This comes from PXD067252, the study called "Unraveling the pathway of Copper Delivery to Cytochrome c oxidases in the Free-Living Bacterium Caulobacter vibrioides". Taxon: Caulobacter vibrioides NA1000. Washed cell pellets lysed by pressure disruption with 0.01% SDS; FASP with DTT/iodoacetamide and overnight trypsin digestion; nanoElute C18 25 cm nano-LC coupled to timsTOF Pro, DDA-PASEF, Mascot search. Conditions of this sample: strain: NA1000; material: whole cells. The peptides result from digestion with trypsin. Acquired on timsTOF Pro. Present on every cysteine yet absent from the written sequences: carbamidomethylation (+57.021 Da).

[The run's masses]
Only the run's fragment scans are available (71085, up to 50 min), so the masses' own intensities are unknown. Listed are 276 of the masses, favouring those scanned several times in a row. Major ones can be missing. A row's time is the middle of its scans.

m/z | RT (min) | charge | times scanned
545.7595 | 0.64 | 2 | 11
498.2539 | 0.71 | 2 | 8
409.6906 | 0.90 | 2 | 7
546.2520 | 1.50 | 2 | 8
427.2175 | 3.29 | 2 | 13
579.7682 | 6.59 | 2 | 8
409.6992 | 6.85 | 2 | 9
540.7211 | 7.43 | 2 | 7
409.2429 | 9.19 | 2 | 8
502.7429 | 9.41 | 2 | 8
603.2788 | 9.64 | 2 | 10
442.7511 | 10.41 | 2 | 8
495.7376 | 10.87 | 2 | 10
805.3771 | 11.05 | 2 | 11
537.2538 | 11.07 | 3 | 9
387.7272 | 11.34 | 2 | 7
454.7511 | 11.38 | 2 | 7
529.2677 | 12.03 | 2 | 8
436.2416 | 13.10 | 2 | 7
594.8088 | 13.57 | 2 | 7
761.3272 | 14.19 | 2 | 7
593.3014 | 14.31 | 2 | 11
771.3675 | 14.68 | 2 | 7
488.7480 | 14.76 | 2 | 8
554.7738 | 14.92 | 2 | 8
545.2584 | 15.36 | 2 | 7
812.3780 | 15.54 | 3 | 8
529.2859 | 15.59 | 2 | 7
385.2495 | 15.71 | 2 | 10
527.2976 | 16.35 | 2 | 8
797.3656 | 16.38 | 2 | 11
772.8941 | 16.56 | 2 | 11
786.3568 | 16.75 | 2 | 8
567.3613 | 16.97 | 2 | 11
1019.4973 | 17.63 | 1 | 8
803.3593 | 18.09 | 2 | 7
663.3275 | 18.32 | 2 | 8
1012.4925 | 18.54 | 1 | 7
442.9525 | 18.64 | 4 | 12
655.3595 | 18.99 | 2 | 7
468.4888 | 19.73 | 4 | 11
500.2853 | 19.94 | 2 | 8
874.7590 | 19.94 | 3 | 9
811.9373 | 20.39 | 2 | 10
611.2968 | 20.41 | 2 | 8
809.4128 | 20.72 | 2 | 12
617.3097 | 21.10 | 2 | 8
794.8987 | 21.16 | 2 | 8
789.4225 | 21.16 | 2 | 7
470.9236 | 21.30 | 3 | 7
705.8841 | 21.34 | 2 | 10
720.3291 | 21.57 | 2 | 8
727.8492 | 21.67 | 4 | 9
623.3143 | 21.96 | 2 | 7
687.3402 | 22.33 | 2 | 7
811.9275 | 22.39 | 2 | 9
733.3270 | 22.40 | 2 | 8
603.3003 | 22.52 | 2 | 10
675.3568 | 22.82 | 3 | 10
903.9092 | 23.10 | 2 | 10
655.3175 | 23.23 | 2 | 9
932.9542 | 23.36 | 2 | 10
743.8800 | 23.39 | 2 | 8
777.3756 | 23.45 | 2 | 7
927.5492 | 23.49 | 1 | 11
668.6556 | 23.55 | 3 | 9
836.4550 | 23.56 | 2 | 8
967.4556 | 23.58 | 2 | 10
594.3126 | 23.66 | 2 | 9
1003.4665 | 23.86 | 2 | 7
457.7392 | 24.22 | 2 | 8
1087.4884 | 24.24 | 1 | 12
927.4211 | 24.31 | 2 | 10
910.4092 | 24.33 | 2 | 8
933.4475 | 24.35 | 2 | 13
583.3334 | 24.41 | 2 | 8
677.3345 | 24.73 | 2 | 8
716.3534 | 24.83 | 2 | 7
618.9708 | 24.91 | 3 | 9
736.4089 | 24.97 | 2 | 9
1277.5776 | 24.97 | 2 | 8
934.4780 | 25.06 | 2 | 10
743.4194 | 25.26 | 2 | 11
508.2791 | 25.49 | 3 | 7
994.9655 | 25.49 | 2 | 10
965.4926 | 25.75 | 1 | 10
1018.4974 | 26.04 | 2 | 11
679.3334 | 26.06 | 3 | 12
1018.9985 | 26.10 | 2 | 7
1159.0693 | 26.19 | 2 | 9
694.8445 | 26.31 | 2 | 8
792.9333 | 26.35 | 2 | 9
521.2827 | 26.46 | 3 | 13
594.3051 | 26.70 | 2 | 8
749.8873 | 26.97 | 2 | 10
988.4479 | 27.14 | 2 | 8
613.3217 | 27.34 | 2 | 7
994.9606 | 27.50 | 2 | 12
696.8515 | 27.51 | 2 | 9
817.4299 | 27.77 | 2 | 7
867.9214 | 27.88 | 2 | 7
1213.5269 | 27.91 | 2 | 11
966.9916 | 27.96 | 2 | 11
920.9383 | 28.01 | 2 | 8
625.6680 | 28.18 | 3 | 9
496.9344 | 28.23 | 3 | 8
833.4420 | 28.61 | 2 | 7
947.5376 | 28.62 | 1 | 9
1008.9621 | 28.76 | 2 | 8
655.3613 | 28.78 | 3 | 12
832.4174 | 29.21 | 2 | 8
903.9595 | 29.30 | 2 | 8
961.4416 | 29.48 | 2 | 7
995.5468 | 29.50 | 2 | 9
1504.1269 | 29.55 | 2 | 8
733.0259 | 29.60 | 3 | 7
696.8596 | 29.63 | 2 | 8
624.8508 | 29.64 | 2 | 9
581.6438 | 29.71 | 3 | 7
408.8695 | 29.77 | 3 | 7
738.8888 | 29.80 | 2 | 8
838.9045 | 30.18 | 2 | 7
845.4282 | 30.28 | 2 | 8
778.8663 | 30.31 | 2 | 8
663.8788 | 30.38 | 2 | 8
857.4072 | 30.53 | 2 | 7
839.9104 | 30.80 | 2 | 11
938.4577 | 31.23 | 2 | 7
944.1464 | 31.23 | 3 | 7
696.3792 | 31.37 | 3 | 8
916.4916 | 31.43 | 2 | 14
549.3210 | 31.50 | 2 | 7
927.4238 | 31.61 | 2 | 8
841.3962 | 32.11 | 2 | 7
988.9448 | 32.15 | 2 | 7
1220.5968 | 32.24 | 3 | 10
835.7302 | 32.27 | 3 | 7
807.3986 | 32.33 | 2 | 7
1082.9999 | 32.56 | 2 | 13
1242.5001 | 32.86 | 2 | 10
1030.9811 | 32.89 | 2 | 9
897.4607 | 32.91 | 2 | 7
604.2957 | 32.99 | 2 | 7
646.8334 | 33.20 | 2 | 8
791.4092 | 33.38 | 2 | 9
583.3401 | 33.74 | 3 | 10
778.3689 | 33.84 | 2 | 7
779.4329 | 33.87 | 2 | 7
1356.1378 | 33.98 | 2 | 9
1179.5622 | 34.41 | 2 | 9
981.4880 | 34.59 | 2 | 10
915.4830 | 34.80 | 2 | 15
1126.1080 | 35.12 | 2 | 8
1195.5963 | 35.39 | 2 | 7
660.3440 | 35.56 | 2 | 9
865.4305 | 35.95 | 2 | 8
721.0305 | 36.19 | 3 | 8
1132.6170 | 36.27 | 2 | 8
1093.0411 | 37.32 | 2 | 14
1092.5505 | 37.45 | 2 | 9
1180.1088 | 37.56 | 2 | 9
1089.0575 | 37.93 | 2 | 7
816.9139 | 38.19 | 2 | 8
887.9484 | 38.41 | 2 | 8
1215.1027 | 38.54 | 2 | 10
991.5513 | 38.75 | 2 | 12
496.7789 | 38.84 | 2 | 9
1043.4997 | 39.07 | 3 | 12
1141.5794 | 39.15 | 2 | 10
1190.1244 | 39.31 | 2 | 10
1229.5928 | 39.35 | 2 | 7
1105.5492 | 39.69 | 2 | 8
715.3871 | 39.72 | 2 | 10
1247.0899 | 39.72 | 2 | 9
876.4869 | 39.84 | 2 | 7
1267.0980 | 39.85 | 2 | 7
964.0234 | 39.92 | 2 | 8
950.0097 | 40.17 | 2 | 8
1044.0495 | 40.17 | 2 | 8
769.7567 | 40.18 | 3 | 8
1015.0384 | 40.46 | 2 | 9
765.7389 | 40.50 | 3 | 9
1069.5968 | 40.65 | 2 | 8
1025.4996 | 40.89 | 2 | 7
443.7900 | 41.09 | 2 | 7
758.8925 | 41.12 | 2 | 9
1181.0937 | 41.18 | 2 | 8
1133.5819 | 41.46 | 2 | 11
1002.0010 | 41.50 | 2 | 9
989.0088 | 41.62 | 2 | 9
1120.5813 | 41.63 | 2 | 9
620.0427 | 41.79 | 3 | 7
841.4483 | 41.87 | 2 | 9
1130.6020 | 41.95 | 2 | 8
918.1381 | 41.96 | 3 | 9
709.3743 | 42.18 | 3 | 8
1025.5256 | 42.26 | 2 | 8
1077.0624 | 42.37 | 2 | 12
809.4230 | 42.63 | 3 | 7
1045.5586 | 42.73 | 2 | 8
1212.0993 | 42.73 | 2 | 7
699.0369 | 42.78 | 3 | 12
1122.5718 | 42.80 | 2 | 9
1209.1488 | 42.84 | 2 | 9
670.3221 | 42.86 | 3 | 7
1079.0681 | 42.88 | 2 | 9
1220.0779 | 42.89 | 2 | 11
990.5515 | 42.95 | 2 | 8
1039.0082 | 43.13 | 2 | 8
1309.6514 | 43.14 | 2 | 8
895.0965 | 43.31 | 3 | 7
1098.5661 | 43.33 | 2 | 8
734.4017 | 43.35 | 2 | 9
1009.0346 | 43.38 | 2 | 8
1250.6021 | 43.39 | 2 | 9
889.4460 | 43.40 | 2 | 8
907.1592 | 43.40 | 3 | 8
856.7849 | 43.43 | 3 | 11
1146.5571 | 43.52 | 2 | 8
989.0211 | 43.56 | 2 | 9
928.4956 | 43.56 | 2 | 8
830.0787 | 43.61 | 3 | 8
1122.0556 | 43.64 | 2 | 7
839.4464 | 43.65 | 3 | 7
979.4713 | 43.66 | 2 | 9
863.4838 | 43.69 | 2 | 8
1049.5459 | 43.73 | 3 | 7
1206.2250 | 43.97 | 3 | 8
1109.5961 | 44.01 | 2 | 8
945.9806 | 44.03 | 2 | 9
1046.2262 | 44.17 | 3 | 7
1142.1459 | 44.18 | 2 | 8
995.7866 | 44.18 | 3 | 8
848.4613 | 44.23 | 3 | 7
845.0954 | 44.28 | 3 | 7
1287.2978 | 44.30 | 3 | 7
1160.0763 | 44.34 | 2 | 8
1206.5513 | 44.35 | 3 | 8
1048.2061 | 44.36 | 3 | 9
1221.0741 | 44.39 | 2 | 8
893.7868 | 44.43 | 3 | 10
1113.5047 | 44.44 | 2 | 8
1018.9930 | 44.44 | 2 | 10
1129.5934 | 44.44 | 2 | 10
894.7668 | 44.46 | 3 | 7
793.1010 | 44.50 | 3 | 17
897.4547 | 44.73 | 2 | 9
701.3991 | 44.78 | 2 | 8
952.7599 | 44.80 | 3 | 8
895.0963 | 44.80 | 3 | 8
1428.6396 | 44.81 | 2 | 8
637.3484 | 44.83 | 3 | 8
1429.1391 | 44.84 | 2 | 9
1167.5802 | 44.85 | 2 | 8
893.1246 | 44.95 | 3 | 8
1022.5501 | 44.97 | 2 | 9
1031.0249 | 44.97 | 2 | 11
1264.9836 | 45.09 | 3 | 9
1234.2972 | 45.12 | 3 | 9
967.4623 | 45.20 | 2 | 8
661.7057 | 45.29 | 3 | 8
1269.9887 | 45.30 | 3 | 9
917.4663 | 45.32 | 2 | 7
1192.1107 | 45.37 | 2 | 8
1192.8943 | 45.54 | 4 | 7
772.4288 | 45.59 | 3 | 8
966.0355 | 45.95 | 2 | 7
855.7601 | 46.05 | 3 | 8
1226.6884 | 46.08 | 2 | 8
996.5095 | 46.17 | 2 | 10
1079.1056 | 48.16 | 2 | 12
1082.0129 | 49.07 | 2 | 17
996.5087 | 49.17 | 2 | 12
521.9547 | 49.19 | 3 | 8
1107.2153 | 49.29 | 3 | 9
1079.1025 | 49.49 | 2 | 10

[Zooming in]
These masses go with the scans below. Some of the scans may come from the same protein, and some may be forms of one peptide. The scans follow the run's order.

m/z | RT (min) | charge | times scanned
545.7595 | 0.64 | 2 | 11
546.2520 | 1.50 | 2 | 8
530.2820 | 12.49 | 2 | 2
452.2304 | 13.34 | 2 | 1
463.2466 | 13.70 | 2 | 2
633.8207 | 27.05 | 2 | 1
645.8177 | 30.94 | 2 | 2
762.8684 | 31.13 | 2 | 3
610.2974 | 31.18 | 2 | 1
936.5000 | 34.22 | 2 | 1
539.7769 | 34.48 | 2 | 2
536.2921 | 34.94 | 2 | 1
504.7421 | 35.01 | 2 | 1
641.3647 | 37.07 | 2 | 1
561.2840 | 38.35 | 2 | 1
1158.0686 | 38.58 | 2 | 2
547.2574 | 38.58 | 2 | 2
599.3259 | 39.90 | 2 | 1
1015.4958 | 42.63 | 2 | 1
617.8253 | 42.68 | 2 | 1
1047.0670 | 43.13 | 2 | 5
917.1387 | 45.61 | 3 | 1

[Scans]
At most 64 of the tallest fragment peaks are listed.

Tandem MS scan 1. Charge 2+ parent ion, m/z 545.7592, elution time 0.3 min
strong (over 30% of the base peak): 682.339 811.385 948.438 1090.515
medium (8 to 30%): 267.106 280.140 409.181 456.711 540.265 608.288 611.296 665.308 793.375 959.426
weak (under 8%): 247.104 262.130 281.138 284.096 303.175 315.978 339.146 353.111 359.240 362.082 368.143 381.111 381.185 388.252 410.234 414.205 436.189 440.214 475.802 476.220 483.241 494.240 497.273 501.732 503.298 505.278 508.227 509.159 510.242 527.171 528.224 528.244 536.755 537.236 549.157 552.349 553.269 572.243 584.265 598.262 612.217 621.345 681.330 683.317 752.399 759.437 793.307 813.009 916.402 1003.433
Peptide matches:
* AAHEAAGNGHR, probability 99%
Marked peaks: 1090.515: p | 811.385: y8 | 682.339: y7 | 948.438: y9 | 611.296: y6 | 409.181: b4 | 540.265: y5 | 793.375: y8-H2O | 280.140: b3 | 608.288: b7 | 665.308: y7-NH3 | 381.185: a4 | 510.242: y10 2+ | 916.402: b10 | 501.732: y10-NH3 2+ | 483.241: y4 | 262.130: b3-H2O | 536.755: p-H2O 2+

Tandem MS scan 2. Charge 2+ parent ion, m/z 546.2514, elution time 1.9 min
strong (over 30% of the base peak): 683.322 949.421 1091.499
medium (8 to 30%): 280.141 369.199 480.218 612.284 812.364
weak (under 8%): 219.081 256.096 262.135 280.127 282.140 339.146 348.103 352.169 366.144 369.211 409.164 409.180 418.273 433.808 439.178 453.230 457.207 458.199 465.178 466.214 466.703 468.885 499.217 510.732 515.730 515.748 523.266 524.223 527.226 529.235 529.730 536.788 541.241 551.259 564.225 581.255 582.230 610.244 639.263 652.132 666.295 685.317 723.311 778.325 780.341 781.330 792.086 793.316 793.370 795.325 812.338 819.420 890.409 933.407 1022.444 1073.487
Against scan 1, this peptide measures about 0.98 Da heavier. Shared peaks include scan 1's b3 and b4. Shifted by that mass: scan 1's y5 to 541.241, y6 to 612.284, y7 to 683.322, y8 to 812.364, y9 to 949.421.
Peptide matches:
* AAHEAAGN[Deamidated]GHR, probability 95%
Marked peaks: 1091.499: p | 683.322: y7 | 949.421: y9 | 812.364: y8 | 612.284: y6 | 280.141: b3 | 369.199: y3 | 480.218: b5 | 409.180: b4 | 541.241: y5 | 551.259: b6 | 352.169: y3-NH3 | 666.295: y7-NH3 | 510.732: y10 2+ | 466.703: y9-NH3 2+ | 723.311: b8 | 524.223: y5-NH3 | 795.325: y8-NH3 | 262.135: b3-H2O | 780.341: b9 | 466.214: y9-H2O 2+

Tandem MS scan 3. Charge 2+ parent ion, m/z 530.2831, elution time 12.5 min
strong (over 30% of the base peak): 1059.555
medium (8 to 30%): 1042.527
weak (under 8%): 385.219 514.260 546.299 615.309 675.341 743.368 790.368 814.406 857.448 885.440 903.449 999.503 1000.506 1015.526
Peptide matches:
* RLDETQAAR, probability 90%
Marked peaks: 1059.555: p | 675.341: y6 | 385.219: b3 | 790.368: y7 | 903.449: y8 | 743.368: b6 | 814.406: b7 | 546.299: y5 | 615.309: b5 | 857.448: a8 | 885.440: b8 | 514.260: b4

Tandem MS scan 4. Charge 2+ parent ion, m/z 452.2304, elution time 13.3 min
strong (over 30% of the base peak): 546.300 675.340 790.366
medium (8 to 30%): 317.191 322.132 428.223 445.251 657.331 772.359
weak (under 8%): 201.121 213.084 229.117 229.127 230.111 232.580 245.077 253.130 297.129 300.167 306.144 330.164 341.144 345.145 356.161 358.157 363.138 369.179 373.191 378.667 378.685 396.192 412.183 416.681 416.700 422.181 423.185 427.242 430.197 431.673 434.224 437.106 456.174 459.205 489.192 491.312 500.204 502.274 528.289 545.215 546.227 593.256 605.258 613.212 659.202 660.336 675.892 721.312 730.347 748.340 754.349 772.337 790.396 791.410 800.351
Compared with scan 3, the neutral mass is about 156.11 Da lighter. Recurring here: scan 3's y5, y6 and y7. Moved by the same mass: that scan's b3 to 229.117 (b2 here), b4 to 358.157 (b3 here), b5 to 459.205 (b4 here).
Peptide matches:
* LDETQAAR, probability 99%
Marked peaks: 790.366: y7 | 675.340: y6 | 546.300: y5 | 445.251: y4 | 317.191: y3 | 657.331: y6-H2O | 772.359: y7-H2O | 428.223: y4-NH3 | 245.077: internal DE | 300.167: y3-NH3 | 358.157: b3 | 229.117: b2 | 330.164: a3 | 427.242: y4-H2O | 528.289: y5-H2O | 201.121: a2 | 229.127: y2-NH3 | 230.111: internal TQ | 459.205: b4

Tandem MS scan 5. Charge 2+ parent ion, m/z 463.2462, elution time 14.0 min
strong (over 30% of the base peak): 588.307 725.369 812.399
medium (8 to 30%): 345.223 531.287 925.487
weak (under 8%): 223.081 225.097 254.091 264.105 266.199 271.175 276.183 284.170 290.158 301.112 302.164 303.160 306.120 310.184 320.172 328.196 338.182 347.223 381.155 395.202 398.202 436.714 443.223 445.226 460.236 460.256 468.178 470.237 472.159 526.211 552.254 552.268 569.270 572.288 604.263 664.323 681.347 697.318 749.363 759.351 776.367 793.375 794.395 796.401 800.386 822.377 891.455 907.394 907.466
Peptide matches:
* LSHGADGLR, probability 99%
Marked peaks: 588.307: y6 | 725.369: y7 | 812.399: y8 | 345.223: y3 | 925.487: p | 531.287: y5 | 338.182: b3 | 310.184: a3 | 395.202: b4 | 320.172: b3-H2O | 460.256: y4 | 443.223: y4-NH3 | 794.395: y8-H2O | 328.196: y3-NH3 | 225.097: internal SH | 271.175: y2-NH3 | 301.112: internal GADG

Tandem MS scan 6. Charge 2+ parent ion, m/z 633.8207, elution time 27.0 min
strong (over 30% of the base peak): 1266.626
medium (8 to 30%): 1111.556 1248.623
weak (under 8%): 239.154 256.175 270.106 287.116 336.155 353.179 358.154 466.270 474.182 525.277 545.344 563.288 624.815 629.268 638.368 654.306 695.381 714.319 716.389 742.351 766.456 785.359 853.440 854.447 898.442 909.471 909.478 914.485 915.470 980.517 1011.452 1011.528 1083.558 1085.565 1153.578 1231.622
Peptide matches:
* VRPGDLGVDAMH, probability 90%
Marked peaks: 1266.626: p | 1111.556: b11 | 909.478: b9 | 980.517: b10 | 525.277: b5 | 624.815: p-H2O 2+ | 358.154: y3 | 1011.452: y10 | 695.381: b7 | 629.268: y6 | 742.351: y7 | 239.154: b2-NH3 | 638.368: b6 | 1083.558: a11 | 256.175: b2 | 287.116: y2 | 270.106: internal PGD

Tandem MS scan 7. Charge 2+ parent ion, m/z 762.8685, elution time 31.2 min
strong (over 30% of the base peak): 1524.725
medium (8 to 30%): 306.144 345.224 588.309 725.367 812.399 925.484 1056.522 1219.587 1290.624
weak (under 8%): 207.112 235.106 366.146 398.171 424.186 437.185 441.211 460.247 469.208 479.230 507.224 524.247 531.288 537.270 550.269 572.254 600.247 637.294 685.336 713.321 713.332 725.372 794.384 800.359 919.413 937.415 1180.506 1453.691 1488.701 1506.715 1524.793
Compared with scan 5, the neutral mass is about 599.24 Da heavier. Shared peaks include that scan's y3, y4, y5, y6, y7 and y8. Shifted by that mass: that scan's b3 to 937.415 (b8 here).
Peptide matches:
* AYAYMLSHGADGLR, probability 99%
Marked peaks: 1524.725: p | 812.399: y8 | 925.484: y9 | 1290.624: y12 | 1056.522: y10 | 588.309: y6 | 1219.587: y11 | 725.367: y7 | 306.144: b3 | 345.224: y3 | 469.208: b4 | 600.247: b5 | 235.106: b2 | 441.211: a4 | 1453.691: y13 | 366.146: internal AYM | 531.288: y5 | 207.112: a2 | 1180.506: b11 | 572.254: a5 | 713.332: b6 | 460.247: y4 | 794.384: y8-H2O | 398.171: internal YAY | 800.359: b7 | 479.230: internal AYML | 919.413: b8-H2O | 937.415: b8 | 685.336: a6

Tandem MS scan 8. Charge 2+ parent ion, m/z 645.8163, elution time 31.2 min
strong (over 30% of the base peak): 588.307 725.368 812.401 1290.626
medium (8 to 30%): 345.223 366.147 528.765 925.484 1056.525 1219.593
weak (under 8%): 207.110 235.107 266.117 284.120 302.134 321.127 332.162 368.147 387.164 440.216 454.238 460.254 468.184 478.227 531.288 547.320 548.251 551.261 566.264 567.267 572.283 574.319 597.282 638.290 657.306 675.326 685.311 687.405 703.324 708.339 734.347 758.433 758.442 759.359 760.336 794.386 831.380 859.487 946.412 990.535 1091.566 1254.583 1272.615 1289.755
Relative to scan 7, this peptide measures about 234.10 Da lighter. The peaks in common include scan 7's y4, y5, y6, y7, y8, y9, y10 and y11. Shifted by that mass: that scan's b5 to 366.147 (b3 here), b7 to 566.264 (b5 here), b8 to 703.324 (b6 here), b11 to 946.412 (b9 here).
Peptide matches:
* AYMLSHGADGLR, probability 99%
Marked peaks: 1290.626: p | 812.401: y8 | 588.307: y6 | 725.368: y7 | 925.484: y9 | 345.223: y3 | 528.765: y10 2+ | 366.147: b3 | 1056.525: y10 | 1219.593: y11 | 235.107: b2 | 946.412: b9 | 794.386: y8-H2O | 675.326: a6 | 531.288: y5 | 207.110: a2 | 685.311: b6-H2O | 703.324: b6 | 332.162: internal MLS | 708.339: y7-NH3 | 548.251: b5-H2O | 760.336: b7 | 831.380: b8 | 460.254: y4 | 566.264: b5 | 454.238: y9-H2O 2+

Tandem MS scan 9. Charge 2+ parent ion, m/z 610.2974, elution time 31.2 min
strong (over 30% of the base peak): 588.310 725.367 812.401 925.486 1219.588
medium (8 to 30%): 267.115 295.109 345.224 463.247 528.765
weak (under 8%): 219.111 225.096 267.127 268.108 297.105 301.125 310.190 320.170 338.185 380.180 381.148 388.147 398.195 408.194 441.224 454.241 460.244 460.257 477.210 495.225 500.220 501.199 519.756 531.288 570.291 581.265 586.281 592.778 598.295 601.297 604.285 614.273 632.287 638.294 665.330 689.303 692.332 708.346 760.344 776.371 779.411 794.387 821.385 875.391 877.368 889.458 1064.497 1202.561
Relative to scan 8, the neutral mass is about 71.04 Da lighter. Shared peaks include scan 8's y3, y4, y5, y6, y7, y8, y9 and y10 2+. Moved by the same mass: scan 8's b3 to 295.109 (b2 here), b5 to 495.225 (b4 here), b6 to 632.287 (b5 here), b7 to 689.303 (b6 here), b8 to 760.344 (b7 here).
Peptide matches:
* YMLSHGADGLR, probability 99%
Marked peaks: 1219.588: p | 812.401: y8 | 588.310: y6 | 925.486: y9 | 725.367: y7 | 267.115: a2 | 345.224: y3 | 295.109: b2 | 463.247: y9 2+ | 528.765: y10 2+ | 531.288: y5 | 632.287: b5 | 614.273: b5-H2O | 794.387: y8-H2O | 601.297: p-H2O 2+ | 460.257: y4 | 225.096: internal SH | 454.241: y9-H2O 2+ | 338.185: internal LSH | 689.303: b6 | 708.346: y7-NH3 | 519.756: y10-H2O 2+ | 408.194: b3 | 320.170: internal LSH-H2O | 398.195: y8-NH3 2+ | 495.225: b4 | 760.344: b7 | 477.210: b4-H2O

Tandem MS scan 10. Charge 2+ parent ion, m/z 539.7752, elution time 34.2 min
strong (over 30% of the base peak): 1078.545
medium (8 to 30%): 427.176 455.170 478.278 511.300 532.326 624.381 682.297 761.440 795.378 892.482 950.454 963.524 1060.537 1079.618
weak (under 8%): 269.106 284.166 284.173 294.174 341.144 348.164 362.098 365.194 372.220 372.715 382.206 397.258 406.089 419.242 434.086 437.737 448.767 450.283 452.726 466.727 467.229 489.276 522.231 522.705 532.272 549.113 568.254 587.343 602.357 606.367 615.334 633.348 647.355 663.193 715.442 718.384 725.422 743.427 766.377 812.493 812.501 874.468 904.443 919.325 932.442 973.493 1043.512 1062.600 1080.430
Peptide matches:
* DAMHINLHK, probability 99%
Marked peaks: 1078.545: p | 761.440: y6 | 624.381: y5 | 892.482: y7 | 455.170: b4 | 795.378: b7 | 511.300: y4 | 478.278: internal HINL | 963.524: y8 | 682.297: b6 | 427.176: a4 | 365.194: internal HIN | 568.254: b5 | 932.442: b8 | 904.443: a8 | 466.727: b8 2+ | 284.173: y2 | 372.715: y6-NH3 2+ | 397.258: y3

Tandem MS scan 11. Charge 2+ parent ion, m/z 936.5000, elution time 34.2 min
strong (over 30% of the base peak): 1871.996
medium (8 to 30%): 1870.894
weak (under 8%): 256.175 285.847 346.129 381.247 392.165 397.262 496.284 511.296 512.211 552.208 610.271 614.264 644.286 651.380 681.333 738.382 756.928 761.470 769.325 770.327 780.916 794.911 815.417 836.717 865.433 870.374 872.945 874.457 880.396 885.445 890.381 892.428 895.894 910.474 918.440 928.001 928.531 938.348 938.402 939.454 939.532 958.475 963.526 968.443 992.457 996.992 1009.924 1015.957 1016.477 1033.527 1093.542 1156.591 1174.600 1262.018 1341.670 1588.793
Relative to scan 10, the neutral mass is about 793.45 Da heavier. Shared peaks include scan 10's y3, y4 and y8.
Peptide matches:
* VRPGDLGVDAMHINLHK, probability 90%
Marked peaks: 1871.996: p | 511.296: y4 | 794.911: b15 2+ | 256.175: b2 | 928.001: p-NH3 2+ | 738.382: b14 2+ | 397.262: y3 | 963.526: y8 | 1093.542: b11-H2O

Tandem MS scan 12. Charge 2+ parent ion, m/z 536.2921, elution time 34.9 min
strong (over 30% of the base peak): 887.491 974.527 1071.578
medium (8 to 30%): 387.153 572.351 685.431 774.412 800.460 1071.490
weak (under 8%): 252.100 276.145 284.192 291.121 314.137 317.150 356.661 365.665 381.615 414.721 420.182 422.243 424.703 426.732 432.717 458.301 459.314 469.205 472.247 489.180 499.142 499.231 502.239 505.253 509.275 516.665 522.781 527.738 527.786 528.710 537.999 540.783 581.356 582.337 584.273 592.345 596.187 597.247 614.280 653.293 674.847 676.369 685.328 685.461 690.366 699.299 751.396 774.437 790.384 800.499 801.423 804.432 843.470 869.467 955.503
Peptide matches:
* PSSDLNGLLR, probability 99%
Marked peaks: 1071.578: p | 974.527: y9 | 887.491: y8 | 572.351: y5 | 685.431: y6 | 800.460: y7 | 387.153: b4 | 458.301: y4 | 527.786: p-NH3 2+ | 614.280: b6 | 653.293: b7-H2O | 869.467: y8-H2O | 597.247: b6-NH3

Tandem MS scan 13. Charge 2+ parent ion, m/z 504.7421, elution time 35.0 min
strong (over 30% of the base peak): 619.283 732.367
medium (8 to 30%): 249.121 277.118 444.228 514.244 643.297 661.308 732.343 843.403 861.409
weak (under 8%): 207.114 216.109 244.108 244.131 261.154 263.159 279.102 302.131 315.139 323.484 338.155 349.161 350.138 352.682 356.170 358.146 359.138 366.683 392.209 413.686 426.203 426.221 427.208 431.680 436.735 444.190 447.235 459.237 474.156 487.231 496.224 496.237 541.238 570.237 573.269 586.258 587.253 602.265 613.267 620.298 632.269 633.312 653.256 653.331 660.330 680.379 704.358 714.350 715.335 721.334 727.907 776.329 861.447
Peptide matches:
* FELDGWNK, probability 98%
Marked peaks: 732.367: y6 | 619.283: y5 | 861.409: y7 | 249.121: a2 | 843.403: y7-H2O | 277.118: b2 | 261.154: y2 | 447.235: y3 | 244.108: internal GW | 496.224: p-NH3 2+ | 714.350: y6-H2O | 487.231: y4-NH3 | 715.335: y6-NH3 | 244.131: y2-NH3 | 366.683: y6 2+

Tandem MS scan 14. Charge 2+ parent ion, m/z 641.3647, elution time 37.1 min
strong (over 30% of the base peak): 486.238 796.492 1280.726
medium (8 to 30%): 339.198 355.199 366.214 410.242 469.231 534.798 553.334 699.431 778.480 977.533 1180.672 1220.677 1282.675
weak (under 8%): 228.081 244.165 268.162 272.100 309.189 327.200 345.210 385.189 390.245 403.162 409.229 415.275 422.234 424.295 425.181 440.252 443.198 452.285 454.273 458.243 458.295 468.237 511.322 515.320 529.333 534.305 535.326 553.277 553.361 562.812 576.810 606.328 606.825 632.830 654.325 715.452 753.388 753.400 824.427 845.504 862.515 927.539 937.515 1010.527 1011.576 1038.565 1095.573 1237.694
Peptide matches:
* TLT[Dehydrated]GMPAVALTPK, probability 80%
* T[Dehydrated]LTGMPAVALTPK, probability 10%
Localization is not certain.
Marked peaks, taking the likeliest candidate: 796.492: y8 | 486.238: b5 | 553.334: internal PAVALT | 1180.672: y12 | 355.199: b4 | 778.480: y8-H2O | 699.431: y7 | 529.333: y5 | 244.165: y2 | 927.539: y9 | 753.400: b8 | 824.427: b9 | 327.200: y3-H2O | 345.210: y3 | 458.243: a5 | 534.305: y11 2+ | 654.325: b7 | 937.515: b10 | 385.189: internal LT[Dehydrated]GM | 511.322: y5-H2O | 1038.565: b11 | 452.285: internal PAVAL | 458.295: y4

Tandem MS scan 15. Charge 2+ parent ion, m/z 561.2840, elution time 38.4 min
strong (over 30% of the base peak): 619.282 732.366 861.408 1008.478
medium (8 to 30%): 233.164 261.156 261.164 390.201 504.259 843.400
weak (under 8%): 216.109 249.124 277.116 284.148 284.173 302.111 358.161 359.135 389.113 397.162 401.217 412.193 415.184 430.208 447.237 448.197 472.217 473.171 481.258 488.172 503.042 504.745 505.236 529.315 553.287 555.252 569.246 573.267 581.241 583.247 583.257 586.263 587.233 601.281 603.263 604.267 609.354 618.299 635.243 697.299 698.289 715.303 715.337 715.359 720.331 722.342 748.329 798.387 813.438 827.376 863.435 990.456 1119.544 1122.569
Compared with scan 13, this peptide measures about 113.08 Da heavier. Recurring here: that scan's y2, y3, y5 and y6. Shifted by that mass: scan 13's b2 to 390.201 (b3 here).
Peptide matches:
* IFELDGWNK, probability 99%
Marked peaks: 861.408: b7 | 1008.478: y8 | 732.366: y6 | 619.282: y5 | 504.259: y4 | 390.201: b3 | 843.400: b7-H2O | 233.164: a2 | 261.156: y2 | 261.164: b2 | 277.116: internal FE | 249.124: internal FE-CO | 715.337: y6-NH3 | 504.745: y8 2+ | 359.135: internal DGW | 430.208: y3-NH3 | 415.184: internal ELDG | 447.237: y3 | 990.456: y8-H2O | 358.161: internal ELD | 472.217: internal LDGW | 601.281: y5-H2O

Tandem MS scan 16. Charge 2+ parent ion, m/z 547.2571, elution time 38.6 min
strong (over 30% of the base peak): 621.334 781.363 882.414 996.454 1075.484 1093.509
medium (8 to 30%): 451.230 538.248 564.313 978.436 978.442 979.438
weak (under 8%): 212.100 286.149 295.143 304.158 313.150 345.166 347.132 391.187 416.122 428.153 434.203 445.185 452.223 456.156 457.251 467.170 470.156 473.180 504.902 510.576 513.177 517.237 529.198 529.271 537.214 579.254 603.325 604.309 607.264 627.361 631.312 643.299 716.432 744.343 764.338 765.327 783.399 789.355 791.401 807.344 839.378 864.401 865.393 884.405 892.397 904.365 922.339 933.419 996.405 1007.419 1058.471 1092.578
Peptide matches:
* PNTCGLFER, probability 99%
Marked peaks: 1093.509: p | 882.414: y7 | 996.454: y8 | 621.334: y5 | 781.363: y6 | 538.248: p-H2O 2+ | 979.438: y8-NH3 | 451.230: y3 | 564.313: y4 | 978.442: y8-H2O | 513.177: b5-NH3 | 864.401: y7-H2O | 434.203: y3-NH3 | 313.150: b3 | 212.100: b2 | 456.156: b4-NH3 | 473.180: b4 | 304.158: y2 | 764.338: y6-NH3 | 865.393: y7-NH3 | 445.185: a4 | 295.143: b3-H2O | 286.149: y2-H2O | 603.325: y5-H2O | 604.309: y5-NH3 | 391.187: y6 2+

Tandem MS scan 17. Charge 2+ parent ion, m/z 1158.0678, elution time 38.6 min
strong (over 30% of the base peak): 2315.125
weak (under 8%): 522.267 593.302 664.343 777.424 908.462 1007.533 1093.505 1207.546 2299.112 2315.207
Peptide matches:
* LGDHVAAIMVTNPNTCGLFER, probability 90%
Marked peaks: 2315.125: p | 777.424: b8 | 522.267: b5 | 1093.505: y9 | 664.343: b7 | 1007.533: b10 | 593.302: b6 | 1207.546: y10 | 908.462: b9

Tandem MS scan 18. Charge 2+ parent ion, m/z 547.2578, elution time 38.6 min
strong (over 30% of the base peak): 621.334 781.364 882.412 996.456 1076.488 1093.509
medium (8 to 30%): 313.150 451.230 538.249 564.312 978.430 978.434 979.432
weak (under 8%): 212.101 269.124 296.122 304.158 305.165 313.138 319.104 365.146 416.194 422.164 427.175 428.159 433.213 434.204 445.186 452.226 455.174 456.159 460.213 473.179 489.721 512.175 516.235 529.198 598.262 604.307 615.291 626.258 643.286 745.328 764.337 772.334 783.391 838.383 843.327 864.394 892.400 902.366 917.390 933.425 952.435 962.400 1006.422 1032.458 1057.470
The same precursor as scan 16 and at about the same time. Recurring here: scan 16's b4, y2, y3, y4, y5, y6, y7 and y8.
Peptide matches:
* PNTCGLFER, probability 99%
Marked peaks: 1093.509: p | 882.412: y7 | 996.456: y8 | 621.334: y5 | 781.364: y6 | 538.249: p-H2O 2+ | 979.432: y8-NH3 | 451.230: y3 | 313.150: b3 | 564.312: y4 | 212.101: b2 | 489.721: y8-H2O 2+ | 864.394: y7-H2O | 764.337: y6-NH3 | 445.186: a4 | 473.179: b4 | 615.291: a6 | 456.159: b4-NH3 | 304.158: y2 | 643.286: b6 | 296.122: b3-NH3 | 319.104: internal TCG | 434.204: y3-NH3 | 455.174: b4-H2O | 626.258: b6-NH3 | 604.307: y5-NH3 | 902.366: b8-NH3

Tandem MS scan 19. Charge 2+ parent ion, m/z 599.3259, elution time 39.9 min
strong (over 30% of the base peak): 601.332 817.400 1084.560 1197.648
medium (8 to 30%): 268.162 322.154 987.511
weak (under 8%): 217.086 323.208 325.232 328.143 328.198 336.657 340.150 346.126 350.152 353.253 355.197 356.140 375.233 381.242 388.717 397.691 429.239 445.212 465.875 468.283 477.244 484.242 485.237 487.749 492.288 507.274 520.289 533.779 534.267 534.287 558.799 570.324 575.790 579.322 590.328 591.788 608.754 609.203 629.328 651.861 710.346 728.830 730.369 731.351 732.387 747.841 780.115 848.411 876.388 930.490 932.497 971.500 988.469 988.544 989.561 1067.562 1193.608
Peptide matches:
* LPGLSEPETVR, probability 99%
Marked peaks: 1084.560: y10 | 1197.648: p | 601.332: y5 | 817.400: y7 | 987.511: y9 | 268.162: b3 | 930.490: y8 | 353.253: a4 | 730.369: y6 | 533.779: y10-H2O 2+ | 355.197: internal PGLS | 381.242: b4 | 484.242: internal PGLSE | 468.283: b5 | 590.328: p-H2O 2+ | 375.233: y3 | 579.322: b6-H2O | 534.267: y10-NH3 2+

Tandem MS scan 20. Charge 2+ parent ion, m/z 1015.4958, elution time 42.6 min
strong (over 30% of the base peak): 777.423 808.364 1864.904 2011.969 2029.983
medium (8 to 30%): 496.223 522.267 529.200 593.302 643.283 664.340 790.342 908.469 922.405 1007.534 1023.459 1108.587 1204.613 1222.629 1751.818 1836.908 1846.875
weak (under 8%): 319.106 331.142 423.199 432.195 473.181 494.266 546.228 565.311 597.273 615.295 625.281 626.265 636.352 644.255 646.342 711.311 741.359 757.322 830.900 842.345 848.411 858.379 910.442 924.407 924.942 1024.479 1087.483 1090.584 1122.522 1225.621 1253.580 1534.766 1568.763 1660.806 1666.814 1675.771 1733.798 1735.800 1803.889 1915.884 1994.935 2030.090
Relative to scan 17, the neutral mass is about 285.14 Da lighter. The peaks in common include scan 17's b5, b6, b7, b8, b9 and b10. Shifted by that mass: scan 17's y9 to 808.364 (y7 here), y10 to 922.405 (y8 here).
Peptide matches:
* LGDHVAAIMVTNPNTCGLF, probability 99%
Marked peaks: 2029.983: p | 808.364: y7 | 1864.904: b18 | 777.423: b8 | 1007.534: b10 | 664.340: b7 | 908.469: b9 | 1222.629: b12 | 496.223: y4 | 1751.818: b17 | 522.267: b5 | 1836.908: a18 | 593.302: b6 | 1108.587: b11 | 1846.875: b18-H2O | 1023.459: y9 | 1204.613: b12-H2O | 643.283: internal PNTCGL | 922.405: y8 | 319.106: internal TCG | 1534.766: b15 | 331.142: internal CGL | 1122.522: y10 | 1733.798: b17-H2O | 1253.580: y11 | 597.273: y5 | 423.199: b4 | 1090.584: b11-H2O | 711.311: y6 | 565.311: a6 | 473.181: internal PNTC

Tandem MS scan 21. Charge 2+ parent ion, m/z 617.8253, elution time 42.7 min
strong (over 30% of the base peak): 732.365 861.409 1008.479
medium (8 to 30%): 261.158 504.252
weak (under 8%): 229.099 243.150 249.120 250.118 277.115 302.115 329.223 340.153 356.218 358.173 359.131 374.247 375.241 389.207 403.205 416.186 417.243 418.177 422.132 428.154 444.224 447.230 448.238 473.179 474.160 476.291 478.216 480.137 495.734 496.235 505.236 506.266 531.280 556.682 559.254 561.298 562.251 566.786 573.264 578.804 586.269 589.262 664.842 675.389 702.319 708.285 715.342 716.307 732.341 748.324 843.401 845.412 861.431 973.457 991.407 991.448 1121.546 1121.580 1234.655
Against scan 15, the neutral mass is about 113.08 Da heavier. Recurring here: that scan's y2, y3, y4, y6 and y8. Moved by the same mass: scan 15's b2 to 374.247 (b3 here).
Peptide matches:
* LIFELDGWNK, probability 99%
Marked peaks: 1008.479: y8 | 732.365: y6 | 861.409: y7 | 504.252: y4 | 261.158: y2 | 374.247: b3 | 843.401: y7-H2O | 1121.546: y9 | 496.235: y8-NH3 2+ | 473.179: internal DGWN | 359.131: internal DGW | 715.342: y6-NH3 | 991.448: y8-NH3 | 447.230: y3 | 495.734: y8-H2O 2+ | 358.173: y6-NH3 2+

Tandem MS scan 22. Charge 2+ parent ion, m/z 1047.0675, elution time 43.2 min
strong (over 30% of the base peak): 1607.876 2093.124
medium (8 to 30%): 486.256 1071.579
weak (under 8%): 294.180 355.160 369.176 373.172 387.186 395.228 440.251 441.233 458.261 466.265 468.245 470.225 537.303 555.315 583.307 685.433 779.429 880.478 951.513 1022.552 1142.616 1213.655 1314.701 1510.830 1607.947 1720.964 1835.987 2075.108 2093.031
Peptide matches:
* TGVDLPPVTAAPSSDLNGLLR, probability 90%
Marked peaks: 1607.876: y16 | 2093.124: p | 486.256: b5 | 1071.579: y10 | 458.261: a5 | 1022.552: b11 | 1720.964: y17 | 373.172: b4 | 779.429: b8 | 583.307: b6 | 1142.616: y11 | 880.478: b9 | 951.513: b10 | 1213.655: y12 | 537.303: internal PPVTAA | 468.245: b5-H2O | 1314.701: y13 | 1510.830: y15 | 294.180: internal PPV | 395.228: internal PPVT | 685.433: y6 | 355.160: b4-H2O | 1835.987: y18 | 466.265: internal PPVTA | 440.251: internal PVTAA | 555.315: a6

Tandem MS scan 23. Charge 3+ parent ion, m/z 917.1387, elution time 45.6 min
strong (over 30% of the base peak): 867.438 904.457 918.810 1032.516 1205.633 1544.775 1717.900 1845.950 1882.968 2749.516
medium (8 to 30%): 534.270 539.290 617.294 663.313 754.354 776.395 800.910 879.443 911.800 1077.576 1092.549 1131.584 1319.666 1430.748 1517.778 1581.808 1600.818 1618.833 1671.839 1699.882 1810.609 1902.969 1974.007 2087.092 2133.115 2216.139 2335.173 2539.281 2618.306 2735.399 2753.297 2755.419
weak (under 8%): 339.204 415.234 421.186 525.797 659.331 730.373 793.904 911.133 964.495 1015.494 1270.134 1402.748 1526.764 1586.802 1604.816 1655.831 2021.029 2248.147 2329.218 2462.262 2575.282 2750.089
Peptide matches:
* LPGFSDIHPLQPQSTVQGALELMDR, probability 99%
Marked peaks: 1205.633: b11 | 1544.775: y14 | 1032.516: y9 | 904.457: y8 | 1717.900: b16 | 867.438: b8 | 1882.968: y17 | 1845.950: b17 | 1699.882: b16-H2O | 1430.748: b13 | 663.313: y5 | 1131.584: y10 | 1618.833: b15 | 2335.173: y21 | 1600.818: b15-H2O | 1077.576: b10 | 1974.007: b19 | 776.395: y6 | 879.443: y24 3+ | 1319.666: y12 | 617.294: b6 | 800.910: b15-H2O 2+ | 2539.281: y23 | 534.270: y4 | 2133.115: y19 | 1517.778: b14 | 2216.139: b21 | 1902.969: b18 | 2618.306: y24-H2O | 2087.092: b20 | 539.290: b10 2+ | 415.234: b4 | 730.373: b7 | 421.186: y3 | 964.495: b9 | 1526.764: y14-H2O | 2248.147: y20 | 339.204: internal PLQ | 1015.494: y9-NH3 | 2575.282: b24 | 2329.218: b22 | 1402.748: a13 | 1270.134: y23 2+ | 911.133: p-H2O 3+

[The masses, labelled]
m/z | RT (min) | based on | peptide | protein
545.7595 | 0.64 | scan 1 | AAHEAAGNGHR | gcvPB
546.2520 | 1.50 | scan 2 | AAHEAAGN[Deamidated]GHR | gcvPB
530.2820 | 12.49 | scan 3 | RLDETQAAR | gcvPB
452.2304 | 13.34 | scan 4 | LDETQAAR | gcvPB
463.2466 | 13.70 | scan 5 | LSHGADGLR | gcvPB
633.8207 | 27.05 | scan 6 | VRPGDLGVDAMH | gcvPB
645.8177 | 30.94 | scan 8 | AYMLSHGADGLR | gcvPB
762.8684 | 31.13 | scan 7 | AYAYMLSHGADGLR | gcvPB
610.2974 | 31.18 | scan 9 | YMLSHGADGLR | gcvPB
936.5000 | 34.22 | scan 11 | VRPGDLGVDAMHINLHK | gcvPB
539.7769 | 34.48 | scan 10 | DAMHINLHK | gcvPB
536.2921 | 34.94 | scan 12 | PSSDLNGLLR | gcvPB
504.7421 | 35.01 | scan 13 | FELDGWNK | gcvPB
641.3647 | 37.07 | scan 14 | TLT[Dehydrated]GMPAVALTPK (site uncertain) | gcvPB
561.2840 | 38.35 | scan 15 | IFELDGWNK | gcvPB
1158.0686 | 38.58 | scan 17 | LGDHVAAIMVTNPNTCGLFER | gcvPB
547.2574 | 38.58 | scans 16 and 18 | PNTCGLFER | gcvPB
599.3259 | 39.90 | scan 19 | LPGLSEPETVR | gcvPB
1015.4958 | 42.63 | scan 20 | LGDHVAAIMVTNPNTCGLF | gcvPB
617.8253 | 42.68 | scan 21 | LIFELDGWNK | gcvPB
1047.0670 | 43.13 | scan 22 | TGVDLPPVTAAPSSDLNGLLR | gcvPB
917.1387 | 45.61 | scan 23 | LPGFSDIHPLQPQSTVQGALELMDR | gcvPB

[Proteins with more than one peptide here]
- Scans 1, 2, 3, 4, 5, 6, 7, 8, 9, 10, 11, 12, 13, 14, 15, 16, 17, 18, 19, 20, 21, 22 and 23: 21 peptides of Probable glycine dehydrogenase (decarboxylating) subunit 2 (gcvPB, Q9A354). These scans cover residues 35-65, 71-81, 118-142, 149-161, 176-186, 230-250, 280-296, 365-378 and 499-507 of its 524 residues.